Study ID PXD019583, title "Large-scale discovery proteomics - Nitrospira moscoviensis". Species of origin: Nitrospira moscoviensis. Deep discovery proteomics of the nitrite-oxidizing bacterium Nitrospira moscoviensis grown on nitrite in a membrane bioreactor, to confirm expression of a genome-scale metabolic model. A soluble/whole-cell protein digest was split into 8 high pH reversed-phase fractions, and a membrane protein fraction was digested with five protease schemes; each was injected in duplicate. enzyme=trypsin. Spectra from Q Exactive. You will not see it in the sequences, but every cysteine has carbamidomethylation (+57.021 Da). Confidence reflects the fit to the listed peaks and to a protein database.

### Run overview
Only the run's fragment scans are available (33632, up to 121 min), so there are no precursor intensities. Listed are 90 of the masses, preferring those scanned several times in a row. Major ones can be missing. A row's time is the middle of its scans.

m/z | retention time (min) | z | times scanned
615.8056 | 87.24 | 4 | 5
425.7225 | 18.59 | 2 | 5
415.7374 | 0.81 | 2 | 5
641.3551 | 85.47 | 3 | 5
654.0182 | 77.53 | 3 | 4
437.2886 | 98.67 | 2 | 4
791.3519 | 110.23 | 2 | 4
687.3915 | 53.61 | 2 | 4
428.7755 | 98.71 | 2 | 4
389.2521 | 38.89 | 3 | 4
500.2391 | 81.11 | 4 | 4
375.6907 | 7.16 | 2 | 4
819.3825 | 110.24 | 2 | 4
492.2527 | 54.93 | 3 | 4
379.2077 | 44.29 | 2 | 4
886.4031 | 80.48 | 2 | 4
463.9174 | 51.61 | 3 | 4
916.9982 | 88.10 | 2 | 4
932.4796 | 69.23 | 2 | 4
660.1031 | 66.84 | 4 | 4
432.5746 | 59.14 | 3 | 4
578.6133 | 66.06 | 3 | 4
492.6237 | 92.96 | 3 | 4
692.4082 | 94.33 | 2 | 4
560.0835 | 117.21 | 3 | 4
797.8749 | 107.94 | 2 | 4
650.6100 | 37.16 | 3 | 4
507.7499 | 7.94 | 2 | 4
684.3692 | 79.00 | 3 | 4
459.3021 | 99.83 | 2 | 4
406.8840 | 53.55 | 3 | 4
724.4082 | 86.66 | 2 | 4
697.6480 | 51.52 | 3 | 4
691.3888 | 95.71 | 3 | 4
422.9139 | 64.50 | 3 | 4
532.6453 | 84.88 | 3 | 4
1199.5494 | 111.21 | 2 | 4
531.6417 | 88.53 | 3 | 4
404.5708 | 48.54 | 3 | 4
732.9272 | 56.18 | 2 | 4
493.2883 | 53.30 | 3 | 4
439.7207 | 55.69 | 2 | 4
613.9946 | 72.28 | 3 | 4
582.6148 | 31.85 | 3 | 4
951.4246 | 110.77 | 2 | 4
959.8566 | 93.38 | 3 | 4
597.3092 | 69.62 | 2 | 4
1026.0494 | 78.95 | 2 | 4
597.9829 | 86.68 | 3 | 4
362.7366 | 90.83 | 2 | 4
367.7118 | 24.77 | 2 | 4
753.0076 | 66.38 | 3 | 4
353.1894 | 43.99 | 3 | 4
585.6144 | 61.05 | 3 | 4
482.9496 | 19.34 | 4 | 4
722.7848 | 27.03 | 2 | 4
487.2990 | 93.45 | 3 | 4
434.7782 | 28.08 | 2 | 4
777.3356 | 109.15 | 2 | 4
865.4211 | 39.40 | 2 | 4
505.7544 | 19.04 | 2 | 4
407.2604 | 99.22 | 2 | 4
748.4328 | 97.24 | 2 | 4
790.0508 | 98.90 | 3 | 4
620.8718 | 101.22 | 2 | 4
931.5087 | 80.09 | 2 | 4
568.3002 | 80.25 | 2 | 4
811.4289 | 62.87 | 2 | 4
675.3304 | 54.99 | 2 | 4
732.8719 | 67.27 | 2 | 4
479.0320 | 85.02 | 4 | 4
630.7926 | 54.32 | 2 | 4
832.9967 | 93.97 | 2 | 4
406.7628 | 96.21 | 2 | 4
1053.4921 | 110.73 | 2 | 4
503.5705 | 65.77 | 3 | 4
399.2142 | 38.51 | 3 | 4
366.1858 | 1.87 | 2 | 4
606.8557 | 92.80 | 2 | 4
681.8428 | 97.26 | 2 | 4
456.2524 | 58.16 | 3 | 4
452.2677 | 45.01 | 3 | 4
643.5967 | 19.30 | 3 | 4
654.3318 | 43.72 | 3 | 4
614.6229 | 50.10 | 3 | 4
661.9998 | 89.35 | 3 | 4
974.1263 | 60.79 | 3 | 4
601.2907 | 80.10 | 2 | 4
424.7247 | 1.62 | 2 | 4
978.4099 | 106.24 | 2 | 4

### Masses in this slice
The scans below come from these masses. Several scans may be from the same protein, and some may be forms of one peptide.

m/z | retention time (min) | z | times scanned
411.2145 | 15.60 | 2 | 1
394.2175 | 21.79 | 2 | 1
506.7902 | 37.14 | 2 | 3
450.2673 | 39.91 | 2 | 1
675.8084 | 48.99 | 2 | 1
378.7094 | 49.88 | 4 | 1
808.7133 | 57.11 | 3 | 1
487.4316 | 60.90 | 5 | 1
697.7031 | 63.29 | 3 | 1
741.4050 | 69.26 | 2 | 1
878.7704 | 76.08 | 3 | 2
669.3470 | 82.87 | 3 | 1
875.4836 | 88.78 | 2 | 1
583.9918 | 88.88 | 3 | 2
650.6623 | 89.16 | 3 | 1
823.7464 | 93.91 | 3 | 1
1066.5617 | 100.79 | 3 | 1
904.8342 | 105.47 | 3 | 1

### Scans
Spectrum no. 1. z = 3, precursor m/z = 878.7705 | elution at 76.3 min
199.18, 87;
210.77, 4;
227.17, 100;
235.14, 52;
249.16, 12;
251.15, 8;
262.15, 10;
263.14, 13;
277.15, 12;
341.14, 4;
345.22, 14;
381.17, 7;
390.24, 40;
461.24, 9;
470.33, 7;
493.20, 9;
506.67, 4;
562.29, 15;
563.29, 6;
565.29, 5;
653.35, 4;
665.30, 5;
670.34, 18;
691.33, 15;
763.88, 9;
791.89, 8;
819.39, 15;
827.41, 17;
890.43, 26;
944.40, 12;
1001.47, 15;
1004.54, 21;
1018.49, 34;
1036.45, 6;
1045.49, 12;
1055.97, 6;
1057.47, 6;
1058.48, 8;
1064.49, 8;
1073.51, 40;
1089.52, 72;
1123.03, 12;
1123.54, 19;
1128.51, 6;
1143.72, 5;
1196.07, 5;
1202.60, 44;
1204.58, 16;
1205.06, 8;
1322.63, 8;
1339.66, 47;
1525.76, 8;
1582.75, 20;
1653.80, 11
Candidate: ILYVGSSNFAGWHLAQAQETAQSR, probability 99%
From: Putative Aldo-keto reductase (NITMOv2_2276, A0A0K2GDJ8)
Explained peaks:
  262.15 y2
  461.24 y4
  562.29 y5
  691.33 y6
  819.39 y7
  890.43 y8
  1018.49 y9
  1089.52 y10
  1202.60 y11
  1339.66 y12
  670.34 y12 2+
  1525.76 y13
  1582.75 y14
  791.89 y14 2+
  1653.80 y15
  827.41 y15 2+
  1001.47 y18 2+
  1073.51 y20 2+
  1123.03 y21 2+
  1204.58 y22 2+
  227.17 b2
  390.24 b3
  1322.63 y12-NH3
  1064.49 y20-H2O 2+
  1196.07 y22-NH3 2+
  199.18 a2
  235.14 int. YV-CO
  249.16 int. LY-CO
  251.15 int. HL
  263.14 int. YV
  277.15 int. LY
  381.17 int. GWH
  1123.54 y21 2+ isotope

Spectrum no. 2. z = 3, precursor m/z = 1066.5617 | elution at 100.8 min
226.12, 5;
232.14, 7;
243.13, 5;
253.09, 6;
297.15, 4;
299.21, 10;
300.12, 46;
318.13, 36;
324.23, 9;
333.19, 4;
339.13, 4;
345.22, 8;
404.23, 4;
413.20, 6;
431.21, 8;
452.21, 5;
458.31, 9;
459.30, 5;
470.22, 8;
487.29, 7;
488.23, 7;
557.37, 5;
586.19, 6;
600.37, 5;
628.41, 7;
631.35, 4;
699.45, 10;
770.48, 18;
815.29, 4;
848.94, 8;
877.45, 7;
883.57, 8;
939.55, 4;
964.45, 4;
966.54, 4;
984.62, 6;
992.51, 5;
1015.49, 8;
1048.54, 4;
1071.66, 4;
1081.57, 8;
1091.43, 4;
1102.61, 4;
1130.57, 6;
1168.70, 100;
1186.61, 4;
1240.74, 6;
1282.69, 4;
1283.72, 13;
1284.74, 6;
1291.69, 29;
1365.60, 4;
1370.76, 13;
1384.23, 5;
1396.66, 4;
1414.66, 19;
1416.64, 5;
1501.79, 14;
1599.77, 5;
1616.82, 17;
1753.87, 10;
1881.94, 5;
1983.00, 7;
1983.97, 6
Candidate: STELGKPILYLTGAHDMSDPSTIAAAVILGR, probability 99%
From: DUF6754 domain-containing protein (NITMOv2_3300, A0A0K2GFG0)
Explained peaks:
  232.14 y2
  345.22 y3
  458.31 y4
  557.37 y5
  628.41 y6
  699.45 y7
  770.48 y8
  883.57 y9
  984.62 y10
  1071.66 y11
  1168.70 y12
  1283.72 y13
  1370.76 y14
  1501.79 y15
  1616.82 y16
  1753.87 y17
  877.45 y17 2+
  1881.94 y19
  1983.00 y20
  1048.54 y21 2+
  1186.61 y23 2+
  1291.69 y25 2+
  1384.23 y27 2+
  318.13 b3
  431.21 b4
  488.23 b5
  939.55 b9
  1102.61 b10
  848.94 b16 2+
  1015.49 b19 2+
  1282.69 y25-H2O 2+
  300.12 b3-H2O
  413.20 b4-H2O
  470.22 b5-H2O
  243.13 int. EL
  253.09 int. HD
  299.21 int. LGK
  324.23 int. PIL
  487.29 int. PILY
  600.37 int. PILYL

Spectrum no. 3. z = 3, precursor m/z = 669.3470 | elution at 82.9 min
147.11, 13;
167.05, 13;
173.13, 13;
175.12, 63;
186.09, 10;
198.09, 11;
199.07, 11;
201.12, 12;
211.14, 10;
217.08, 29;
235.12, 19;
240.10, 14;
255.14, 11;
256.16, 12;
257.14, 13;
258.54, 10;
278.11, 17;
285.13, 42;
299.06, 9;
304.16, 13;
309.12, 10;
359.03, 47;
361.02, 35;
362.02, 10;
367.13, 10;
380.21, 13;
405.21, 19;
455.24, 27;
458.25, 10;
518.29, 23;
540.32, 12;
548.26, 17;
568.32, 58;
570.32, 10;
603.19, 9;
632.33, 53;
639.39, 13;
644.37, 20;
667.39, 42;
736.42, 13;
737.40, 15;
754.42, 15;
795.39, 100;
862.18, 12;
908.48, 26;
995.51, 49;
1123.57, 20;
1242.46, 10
Candidate: HFLGLVSEQSLYNLTER, probability 99%
From: Putative Aldo-keto reductase (NITMOv2_2276, A0A0K2GDJ8)
Explained peaks:
  175.12 y1
  304.16 y2
  405.21 y3
  518.29 y4
  632.33 y5
  795.39 y6
  908.48 y7
  995.51 y8
  1123.57 y9
  285.13 b2
  455.24 b4
  568.32 b5
  667.39 b6
  754.42 b7
  380.21 b3-H2O
  257.14 a2
  540.32 a5
  639.39 a6
  173.13 int. SL-CO
  199.07 int. SE-H2O
  201.12 int. SL
  217.08 int. SE
  278.11 int. YN

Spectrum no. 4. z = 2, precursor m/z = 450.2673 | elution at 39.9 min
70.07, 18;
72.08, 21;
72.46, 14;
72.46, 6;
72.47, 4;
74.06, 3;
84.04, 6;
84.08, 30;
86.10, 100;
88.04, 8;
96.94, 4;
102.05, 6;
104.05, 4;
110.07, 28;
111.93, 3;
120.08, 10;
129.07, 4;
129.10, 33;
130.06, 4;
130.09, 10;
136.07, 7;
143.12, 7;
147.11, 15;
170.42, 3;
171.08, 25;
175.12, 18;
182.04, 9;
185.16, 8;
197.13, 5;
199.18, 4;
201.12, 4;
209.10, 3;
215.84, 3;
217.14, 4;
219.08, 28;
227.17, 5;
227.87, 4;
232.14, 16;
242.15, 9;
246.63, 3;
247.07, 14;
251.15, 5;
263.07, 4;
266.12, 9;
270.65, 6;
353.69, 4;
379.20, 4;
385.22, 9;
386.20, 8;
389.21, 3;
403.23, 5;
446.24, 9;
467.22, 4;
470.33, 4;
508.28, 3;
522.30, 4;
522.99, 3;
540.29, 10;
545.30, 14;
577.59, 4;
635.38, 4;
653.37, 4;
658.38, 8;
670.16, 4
Candidate: AGLLVVDGR, probability 80%
Explained peaks:
  175.12 y1
  232.14 y2
  446.24 y4
  545.30 y5
  658.38 y6
  129.07 b2
  242.15 b3
  72.08 imm(V)
  86.10 imm(L/I)
  88.04 imm(D)

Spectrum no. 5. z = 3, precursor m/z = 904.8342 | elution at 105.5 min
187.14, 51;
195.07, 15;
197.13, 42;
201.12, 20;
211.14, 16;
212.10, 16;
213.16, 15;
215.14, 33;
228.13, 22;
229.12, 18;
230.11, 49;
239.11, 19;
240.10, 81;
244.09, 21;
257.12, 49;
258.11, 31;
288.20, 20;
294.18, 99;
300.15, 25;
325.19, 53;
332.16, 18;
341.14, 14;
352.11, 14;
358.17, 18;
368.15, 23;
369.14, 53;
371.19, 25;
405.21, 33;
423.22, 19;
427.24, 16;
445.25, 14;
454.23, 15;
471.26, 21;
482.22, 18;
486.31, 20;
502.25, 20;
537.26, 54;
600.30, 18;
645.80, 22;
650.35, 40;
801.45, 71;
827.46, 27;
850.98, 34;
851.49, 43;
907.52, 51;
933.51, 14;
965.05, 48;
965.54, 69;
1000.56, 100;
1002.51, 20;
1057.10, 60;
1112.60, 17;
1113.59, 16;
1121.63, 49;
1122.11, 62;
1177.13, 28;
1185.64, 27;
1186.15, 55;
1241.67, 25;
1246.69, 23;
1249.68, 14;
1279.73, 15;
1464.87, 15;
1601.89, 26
Candidate: LTQQELADLVGAARPVVSTILNEFK, probability 99%
From: Transcriptional regulator, Crp/Fnr family (NITMOv2_1669, A0A0K2GAU4)
Explained peaks:
  294.18 y2
  423.22 y3
  537.26 y4
  650.35 y5
  1246.69 y11
  1601.89 y15
  801.45 y15 2+
  850.98 y16 2+
  907.52 y17 2+
  965.05 y18 2+
  1000.56 y19 2+
  1057.10 y20 2+
  1121.63 y21 2+
  1185.64 y22 2+
  1249.68 y23 2+
  215.14 b2
  471.26 b4
  600.30 b5
  405.21 y3-H2O
  933.51 y8-H2O
  1112.60 y21-H2O 2+
  1177.13 y22-NH3 2+
  197.13 b2-H2O
  325.19 b3-H2O
  454.23 b4-NH3
  187.14 a2
  201.12 int. DL-CO
  212.10 int. TQ-H2O
  213.16 int. LV
  228.13 int. LN
  229.12 int. DL
  230.11 int. TQ
  240.10 int. QE-H2O
  244.09 int. NE
  257.12 int. QQ
  258.11 int. QE
  300.15 int. LAD
  358.17 int. TQQ
  371.19 int. QEL
  851.49 y16 2+ isotope

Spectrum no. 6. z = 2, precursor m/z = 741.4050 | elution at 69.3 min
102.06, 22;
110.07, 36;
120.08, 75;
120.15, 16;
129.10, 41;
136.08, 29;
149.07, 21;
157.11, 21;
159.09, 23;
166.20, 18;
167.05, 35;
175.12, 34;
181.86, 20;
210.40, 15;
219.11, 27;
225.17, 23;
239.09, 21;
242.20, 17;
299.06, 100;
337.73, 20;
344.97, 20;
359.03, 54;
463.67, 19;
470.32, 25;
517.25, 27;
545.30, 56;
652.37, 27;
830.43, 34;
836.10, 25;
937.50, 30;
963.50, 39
Candidate: RIPGLDAVDEAIGR, probability 60%
From: DUF6754 domain-containing protein (NITMOv2_3300, A0A0K2GFG0), if the peptide is right
Explained peaks:
  175.12 y1
  545.30 y5
  830.43 y8
  652.37 b6
  937.50 b9
  157.11 y1-H2O
  242.20 a2
  102.06 imm(E)

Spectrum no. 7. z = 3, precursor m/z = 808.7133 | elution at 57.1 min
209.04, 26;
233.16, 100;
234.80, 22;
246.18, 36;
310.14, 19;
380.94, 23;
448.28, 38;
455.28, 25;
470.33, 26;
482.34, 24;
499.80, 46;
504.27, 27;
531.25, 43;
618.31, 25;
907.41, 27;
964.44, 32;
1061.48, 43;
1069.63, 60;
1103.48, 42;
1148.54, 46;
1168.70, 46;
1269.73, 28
Candidate: IFDTTLRDGEQSPGASMNVEEK, probability 90%
From: 2-isopropylmalate synthase (leuA, A0A0K2G8K3)
Explained peaks:
  504.27 y4
  618.31 y5
  907.41 y8
  964.44 y9
  1061.48 y10
  531.25 y10 2+
  1148.54 b10
  233.16 a2
Likely interfering peptide: RVLLSSLTGAAVTTVK (2+, m/z 808.49): y2 246.18, y4 448.28, b4 482.34, b11 1069.63, b12 1168.70

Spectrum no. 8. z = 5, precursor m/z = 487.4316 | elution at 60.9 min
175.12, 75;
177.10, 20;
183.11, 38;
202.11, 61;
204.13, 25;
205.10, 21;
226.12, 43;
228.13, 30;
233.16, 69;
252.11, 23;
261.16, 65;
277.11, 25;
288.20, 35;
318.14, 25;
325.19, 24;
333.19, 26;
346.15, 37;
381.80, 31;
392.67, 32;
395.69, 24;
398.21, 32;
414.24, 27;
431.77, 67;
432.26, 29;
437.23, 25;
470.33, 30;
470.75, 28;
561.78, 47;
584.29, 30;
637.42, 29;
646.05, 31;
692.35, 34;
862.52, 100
Candidate: none found

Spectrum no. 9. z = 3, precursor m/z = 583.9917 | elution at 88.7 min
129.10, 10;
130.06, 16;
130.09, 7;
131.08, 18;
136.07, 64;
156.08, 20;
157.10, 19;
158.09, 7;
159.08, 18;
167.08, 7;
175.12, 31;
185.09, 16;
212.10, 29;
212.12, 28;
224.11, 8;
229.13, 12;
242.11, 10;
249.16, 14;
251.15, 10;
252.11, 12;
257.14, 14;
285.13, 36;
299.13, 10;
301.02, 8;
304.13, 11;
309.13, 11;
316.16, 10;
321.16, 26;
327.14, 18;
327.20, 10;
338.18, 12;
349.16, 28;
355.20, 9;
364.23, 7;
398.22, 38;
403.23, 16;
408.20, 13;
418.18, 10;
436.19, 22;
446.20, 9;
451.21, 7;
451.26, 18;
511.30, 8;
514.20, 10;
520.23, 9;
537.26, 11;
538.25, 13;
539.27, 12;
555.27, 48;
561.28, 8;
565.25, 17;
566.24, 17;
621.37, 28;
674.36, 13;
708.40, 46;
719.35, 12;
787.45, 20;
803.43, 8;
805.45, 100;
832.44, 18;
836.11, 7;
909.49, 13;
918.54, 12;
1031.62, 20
Candidate: GTYIFHLIPSGILYR, probability 99%
From: Adenylosuccinate synthetase (purA, A0A0K2GHK8)
Explained peaks:
  175.12 y1
  338.18 y2
  451.26 y3
  621.37 y5
  708.40 y6
  805.45 y7
  403.23 y7 2+
  918.54 y8
  1031.62 y9
  159.08 b2
  719.35 b6
  832.44 b7
  158.09 y1-NH3
  787.45 y7-H2O
  304.13 b3-H2O
  131.08 a2
  242.11 int. PSG
  355.20 int. IPSG
  364.23 int. HLI
  398.22 int. IFH
  511.30 int. IFHL
  561.28 int. YIFH
  136.07 imm(Y)

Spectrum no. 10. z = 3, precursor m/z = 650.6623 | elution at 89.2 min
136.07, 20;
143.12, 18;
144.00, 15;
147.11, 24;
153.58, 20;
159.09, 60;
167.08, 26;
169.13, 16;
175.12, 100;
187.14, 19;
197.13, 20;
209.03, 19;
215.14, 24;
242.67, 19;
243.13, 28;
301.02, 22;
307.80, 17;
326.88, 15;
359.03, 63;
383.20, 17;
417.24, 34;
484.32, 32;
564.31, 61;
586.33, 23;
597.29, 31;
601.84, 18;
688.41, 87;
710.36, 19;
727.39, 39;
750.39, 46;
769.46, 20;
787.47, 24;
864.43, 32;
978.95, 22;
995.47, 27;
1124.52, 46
Candidate: KLEENLVEMNWFLER, probability 99%
From: Adenylosuccinate synthetase (purA, A0A0K2GHK8)
Explained peaks:
  175.12 y1
  417.24 y3
  564.31 y4
  750.39 y5
  864.43 y6
  995.47 y7
  1124.52 y8
  727.39 b6
  597.29 b5-NH3
  215.14 int. LE-CO
  243.13 int. LE
  159.09 imm(W)

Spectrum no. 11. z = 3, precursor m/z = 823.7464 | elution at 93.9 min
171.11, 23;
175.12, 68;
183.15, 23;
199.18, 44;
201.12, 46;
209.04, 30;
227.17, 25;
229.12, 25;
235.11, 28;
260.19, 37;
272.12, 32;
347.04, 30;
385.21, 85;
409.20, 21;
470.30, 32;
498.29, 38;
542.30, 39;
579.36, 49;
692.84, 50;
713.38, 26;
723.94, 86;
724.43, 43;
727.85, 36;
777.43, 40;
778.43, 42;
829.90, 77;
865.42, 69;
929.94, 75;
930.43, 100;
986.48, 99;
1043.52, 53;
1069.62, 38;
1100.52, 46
Candidate: LGVDIIEAGFAYSSPGDFEAVRR, probability 90%
From: 2-isopropylmalate synthase (leuA, A0A0K2G8K3)
Explained peaks:
  175.12 y1
  777.43 y6
  727.85 y13 2+
  829.90 y15 2+
  865.42 y16 2+
  929.94 y17 2+
  986.48 y18 2+
  1100.52 y20 2+
  171.11 b2
  385.21 b4
  498.29 b5
  470.30 a5
  199.18 int. II-CO
  201.12 int. DI-CO
  227.17 int. II
  229.12 int. DI
  235.11 int. AY
  272.12 int. GVD
  930.43 y17 2+ isotope

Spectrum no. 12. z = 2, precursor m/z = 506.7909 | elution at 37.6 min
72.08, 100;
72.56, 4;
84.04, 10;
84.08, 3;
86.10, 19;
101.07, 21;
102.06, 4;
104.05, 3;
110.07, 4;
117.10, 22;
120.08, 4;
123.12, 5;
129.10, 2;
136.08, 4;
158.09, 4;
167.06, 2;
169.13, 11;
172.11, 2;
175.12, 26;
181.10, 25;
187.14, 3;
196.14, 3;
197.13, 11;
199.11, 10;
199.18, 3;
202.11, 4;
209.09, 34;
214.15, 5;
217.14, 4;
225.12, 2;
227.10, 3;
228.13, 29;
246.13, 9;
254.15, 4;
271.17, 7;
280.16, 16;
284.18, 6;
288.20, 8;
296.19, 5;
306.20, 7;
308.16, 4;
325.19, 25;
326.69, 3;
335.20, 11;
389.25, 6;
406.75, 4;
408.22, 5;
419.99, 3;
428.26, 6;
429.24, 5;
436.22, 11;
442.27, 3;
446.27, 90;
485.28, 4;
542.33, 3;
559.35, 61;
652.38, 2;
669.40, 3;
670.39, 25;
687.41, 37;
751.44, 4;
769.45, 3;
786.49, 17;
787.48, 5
Candidate: EPVQIGTLR, probability 99%
From: DUF6754 domain-containing protein (NITMOv2_3300, A0A0K2GFG0)
Explained peaks:
  175.12 y1
  288.20 y2
  389.25 y3
  446.27 y4
  559.35 y5
  687.41 y6
  442.27 y8 2+
  227.10 b2
  158.09 y1-NH3
  271.17 y2-NH3
  428.26 y4-H2O
  429.24 y4-NH3
  542.33 y5-NH3
  669.40 y6-H2O
  670.39 y6-NH3
  335.20 y6-H2O 2+
  769.45 y7-NH3
  209.09 b2-H2O
  308.16 b3-H2O
  436.22 b4-H2O
  102.06 a1
  199.11 a2
  169.13 int. PV-CO
  197.13 int. PV
  228.13 int. VQ
  325.19 int. PVQ
  72.08 imm(V)
  84.04 imm(E-H2O)
  86.10 imm(L/I)
  101.07 imm(Q)

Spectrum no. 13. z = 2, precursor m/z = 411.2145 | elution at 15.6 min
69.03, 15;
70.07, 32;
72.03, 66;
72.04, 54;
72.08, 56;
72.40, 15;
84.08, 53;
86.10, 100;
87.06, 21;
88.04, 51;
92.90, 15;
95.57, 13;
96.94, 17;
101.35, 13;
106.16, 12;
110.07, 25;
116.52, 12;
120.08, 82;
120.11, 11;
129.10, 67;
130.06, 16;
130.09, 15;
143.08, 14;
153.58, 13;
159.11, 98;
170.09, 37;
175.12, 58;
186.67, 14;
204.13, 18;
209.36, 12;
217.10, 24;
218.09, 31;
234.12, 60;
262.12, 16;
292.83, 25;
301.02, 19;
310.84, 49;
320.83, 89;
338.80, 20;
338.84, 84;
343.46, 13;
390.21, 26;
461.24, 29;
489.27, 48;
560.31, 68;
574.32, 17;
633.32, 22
Candidate: NFAVSQR, probability 98%
From: Adenylosuccinate synthetase (purA, A0A0K2GHK8)
Explained peaks:
  175.12 y1
  390.21 y3
  489.27 y4
  560.31 y5
  262.12 b2
  87.06 a1
  234.12 a2
  72.08 imm(V)
  120.08 imm(F)

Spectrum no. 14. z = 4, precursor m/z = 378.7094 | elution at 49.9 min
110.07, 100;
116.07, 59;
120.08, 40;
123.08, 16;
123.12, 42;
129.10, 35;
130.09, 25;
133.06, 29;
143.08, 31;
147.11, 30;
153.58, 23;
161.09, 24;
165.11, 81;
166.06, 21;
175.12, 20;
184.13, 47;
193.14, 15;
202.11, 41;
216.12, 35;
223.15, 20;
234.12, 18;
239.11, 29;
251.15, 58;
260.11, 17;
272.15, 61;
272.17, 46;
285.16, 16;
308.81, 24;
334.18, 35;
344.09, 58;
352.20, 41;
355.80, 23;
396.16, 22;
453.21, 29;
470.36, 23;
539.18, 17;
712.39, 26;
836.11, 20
Candidate: IHTFLSTSDIHLK, probability 90%
From: 2-isopropylmalate synthase (leuA, A0A0K2G8K3)
Explained peaks:
  147.11 y1
  712.39 y6
  251.15 b2
  352.20 b3
  129.10 y1-H2O
  130.09 y1-NH3
  334.18 b3-H2O
  223.15 a2
  453.21 int. SDIH
  110.07 imm(H)
  120.08 imm(F)

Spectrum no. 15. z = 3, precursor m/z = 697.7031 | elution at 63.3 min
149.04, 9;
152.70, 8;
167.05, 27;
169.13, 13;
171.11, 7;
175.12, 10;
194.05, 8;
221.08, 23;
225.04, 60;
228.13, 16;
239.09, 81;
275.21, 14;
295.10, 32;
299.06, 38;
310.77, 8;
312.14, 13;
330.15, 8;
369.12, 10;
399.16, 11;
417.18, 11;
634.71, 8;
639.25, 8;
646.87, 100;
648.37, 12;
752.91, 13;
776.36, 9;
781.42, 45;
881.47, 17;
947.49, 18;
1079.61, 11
Candidate: TPMSLGPDPVPADRVNVIGR, probability 90%
From: Cyclophilin TM1367-like domain-containing protein (NITMOv2_1453, A0A0K2GAA9)
Explained peaks:
  175.12 y1
  646.87 y12 2+
  752.91 y14 2+
  781.42 y15 2+
  881.47 y17 2+
  330.15 b3
  417.18 b4
  312.14 b3-H2O
  399.16 b4-H2O
  171.11 a2

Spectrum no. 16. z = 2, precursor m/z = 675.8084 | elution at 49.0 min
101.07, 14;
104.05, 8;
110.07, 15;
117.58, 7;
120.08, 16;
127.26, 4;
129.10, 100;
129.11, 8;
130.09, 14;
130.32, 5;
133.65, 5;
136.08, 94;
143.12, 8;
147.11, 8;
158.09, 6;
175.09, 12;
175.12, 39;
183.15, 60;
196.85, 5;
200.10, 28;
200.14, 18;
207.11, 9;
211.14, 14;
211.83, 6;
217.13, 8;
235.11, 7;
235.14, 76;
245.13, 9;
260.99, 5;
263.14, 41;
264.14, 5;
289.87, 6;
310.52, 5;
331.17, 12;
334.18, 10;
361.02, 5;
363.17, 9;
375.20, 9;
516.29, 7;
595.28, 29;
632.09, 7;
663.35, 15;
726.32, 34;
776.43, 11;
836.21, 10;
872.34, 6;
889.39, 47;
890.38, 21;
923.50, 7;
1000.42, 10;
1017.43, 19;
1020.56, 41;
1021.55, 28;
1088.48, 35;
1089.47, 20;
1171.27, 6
Candidate: VYAQYMGYAER, probability 99%
From: Adenylosuccinate synthetase (purA, A0A0K2GHK8)
Explained peaks:
  175.12 y1
  375.20 y3
  595.28 y5
  726.32 y6
  889.39 y7
  1017.43 y8
  1088.48 y9
  263.14 b2
  334.18 b3
  158.09 y1-NH3
  1000.42 y8-NH3
  245.13 b2-H2O
  235.14 a2
  200.10 int. AQ
  207.11 int. YA-CO
  235.11 int. YA
  363.17 int. YAQ
  101.07 imm(Q)
  104.05 imm(M)
  136.08 imm(Y)

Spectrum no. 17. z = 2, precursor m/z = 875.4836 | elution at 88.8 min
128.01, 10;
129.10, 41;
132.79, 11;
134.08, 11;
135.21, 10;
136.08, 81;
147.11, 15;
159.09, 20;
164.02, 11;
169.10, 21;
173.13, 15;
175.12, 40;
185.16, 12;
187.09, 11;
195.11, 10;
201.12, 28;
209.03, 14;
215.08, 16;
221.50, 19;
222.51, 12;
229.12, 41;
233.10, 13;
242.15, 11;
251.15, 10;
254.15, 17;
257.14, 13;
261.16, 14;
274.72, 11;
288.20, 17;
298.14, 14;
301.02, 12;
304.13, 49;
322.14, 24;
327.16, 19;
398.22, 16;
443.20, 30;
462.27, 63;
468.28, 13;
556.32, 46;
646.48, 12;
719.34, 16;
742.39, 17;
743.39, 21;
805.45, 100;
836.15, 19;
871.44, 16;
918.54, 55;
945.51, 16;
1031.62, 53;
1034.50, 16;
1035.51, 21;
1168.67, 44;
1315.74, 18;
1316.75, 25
The same neutral mass as scan 9, in a different charge state and at about the same time. Shared peaks include that scan's b6, y1, y7, y8 and y9.
Candidate: GTYIFHLIPSGILYR, probability 99%
From: Adenylosuccinate synthetase (purA, A0A0K2GHK8)
Explained peaks:
  175.12 y1
  805.45 y7
  918.54 y8
  1031.62 y9
  1168.67 y10
  1315.74 y11
  322.14 b3
  719.34 b6
  945.51 b8
  304.13 b3-H2O
  468.28 int. PSGIL
  136.08 imm(Y)
Likely interfering peptide: IKEVSPEAMTVFQQYEWPGNIR (3+, m/z 874.77): y2 288.20, y5 556.32, y6 742.39, y7 871.44, y8 1034.50

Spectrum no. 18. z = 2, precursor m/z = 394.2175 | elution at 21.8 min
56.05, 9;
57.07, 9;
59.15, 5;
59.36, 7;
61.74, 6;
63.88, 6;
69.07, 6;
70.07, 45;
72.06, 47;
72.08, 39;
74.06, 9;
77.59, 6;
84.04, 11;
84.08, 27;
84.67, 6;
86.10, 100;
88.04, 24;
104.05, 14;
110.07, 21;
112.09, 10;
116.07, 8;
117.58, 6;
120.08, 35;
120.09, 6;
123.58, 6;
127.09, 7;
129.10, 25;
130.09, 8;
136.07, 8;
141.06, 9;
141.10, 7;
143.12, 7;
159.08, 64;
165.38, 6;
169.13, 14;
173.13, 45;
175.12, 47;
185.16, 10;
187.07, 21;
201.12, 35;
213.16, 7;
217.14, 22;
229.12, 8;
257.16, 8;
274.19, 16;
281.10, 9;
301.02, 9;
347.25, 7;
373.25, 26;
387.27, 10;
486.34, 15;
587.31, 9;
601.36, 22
Candidate: DADIVVR, probability 99%
From: Adenylosuccinate synthetase (purA, A0A0K2GHK8)
Explained peaks:
  175.12 y1
  274.19 y2
  373.25 y3
  486.34 y4
  601.36 y5
  187.07 b2
  257.16 y2-NH3
  88.04 a1
  159.08 a2
  185.16 int. IV-CO
  201.12 int. DI-CO
  213.16 int. IV
  229.12 int. DI
  72.08 imm(V)
  86.10 imm(L/I)
  112.09 imm(R-NH3)

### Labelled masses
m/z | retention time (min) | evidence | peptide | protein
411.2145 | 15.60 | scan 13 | NFAVSQR | purA
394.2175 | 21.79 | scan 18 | DADIVVR | purA
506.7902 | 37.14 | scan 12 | EPVQIGTLR | DUF6754 domain-containing protein (A0A0K2GFG0)
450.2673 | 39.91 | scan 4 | AGLLVVDGR (uncertain) | -
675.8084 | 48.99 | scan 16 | VYAQYMGYAER | purA
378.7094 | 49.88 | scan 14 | IHTFLSTSDIHLK | leuA
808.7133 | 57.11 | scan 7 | IFDTTLRDGEQSPGASMNVEEK | leuA
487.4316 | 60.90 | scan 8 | no label | -
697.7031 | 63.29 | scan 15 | TPMSLGPDPVPADRVNVIGR | Cyclophilin TM1367-like domain-containing protein (A0A0K2GAA9)
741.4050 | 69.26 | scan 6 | RIPGLDAVDEAIGR (uncertain) | DUF6754 domain-containing protein (A0A0K2GFG0), if the peptide is right
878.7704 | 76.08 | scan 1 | ILYVGSSNFAGWHLAQAQETAQSR | Putative Aldo-keto reductase (A0A0K2GDJ8)
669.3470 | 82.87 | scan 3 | HFLGLVSEQSLYNLTER | Putative Aldo-keto reductase (A0A0K2GDJ8)
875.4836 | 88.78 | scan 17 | GTYIFHLIPSGILYR | purA
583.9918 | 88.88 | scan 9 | GTYIFHLIPSGILYR | purA
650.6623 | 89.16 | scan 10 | KLEENLVEMNWFLER | purA
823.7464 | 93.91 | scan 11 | LGVDIIEAGFAYSSPGDFEAVRR | leuA
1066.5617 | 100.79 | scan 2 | STELGKPILYLTGAHDMSDPSTIAAAVILGR | DUF6754 domain-containing protein (A0A0K2GFG0)
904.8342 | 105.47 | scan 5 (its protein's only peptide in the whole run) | LTQQELADLVGAARPVVSTILNEFK | Transcriptional regulator, Crp/Fnr family (A0A0K2GAU4) (rests on one peptide)

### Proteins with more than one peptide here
- Scans 1 and 3: 2 peptides of Putative Aldo-keto reductase (NITMOv2_2276, A0A0K2GDJ8). These scans cover residues 139-179 of its 312 residues.
- Scans 2 and 12: 2 peptides of DUF6754 domain-containing protein (NITMOv2_3300, A0A0K2GFG0). These scans cover residues 200-230 and 363-371 of its 413 residues. Scan 6 may belong here too.
- Scans 7, 11 and 14: 3 peptides of 2-isopropylmalate synthase (leuA, A0A0K2G8K3). These scans cover residues 7-28, 38-60 and 96-108 of its 514 residues.
- Scans 9, 10, 13, 16, 17 and 18: 5 peptides of Adenylosuccinate synthetase (purA, A0A0K2GHK8). These scans cover residues 26-32, 48-62, 96-102, 160-174 and 186-196 of its 438 residues.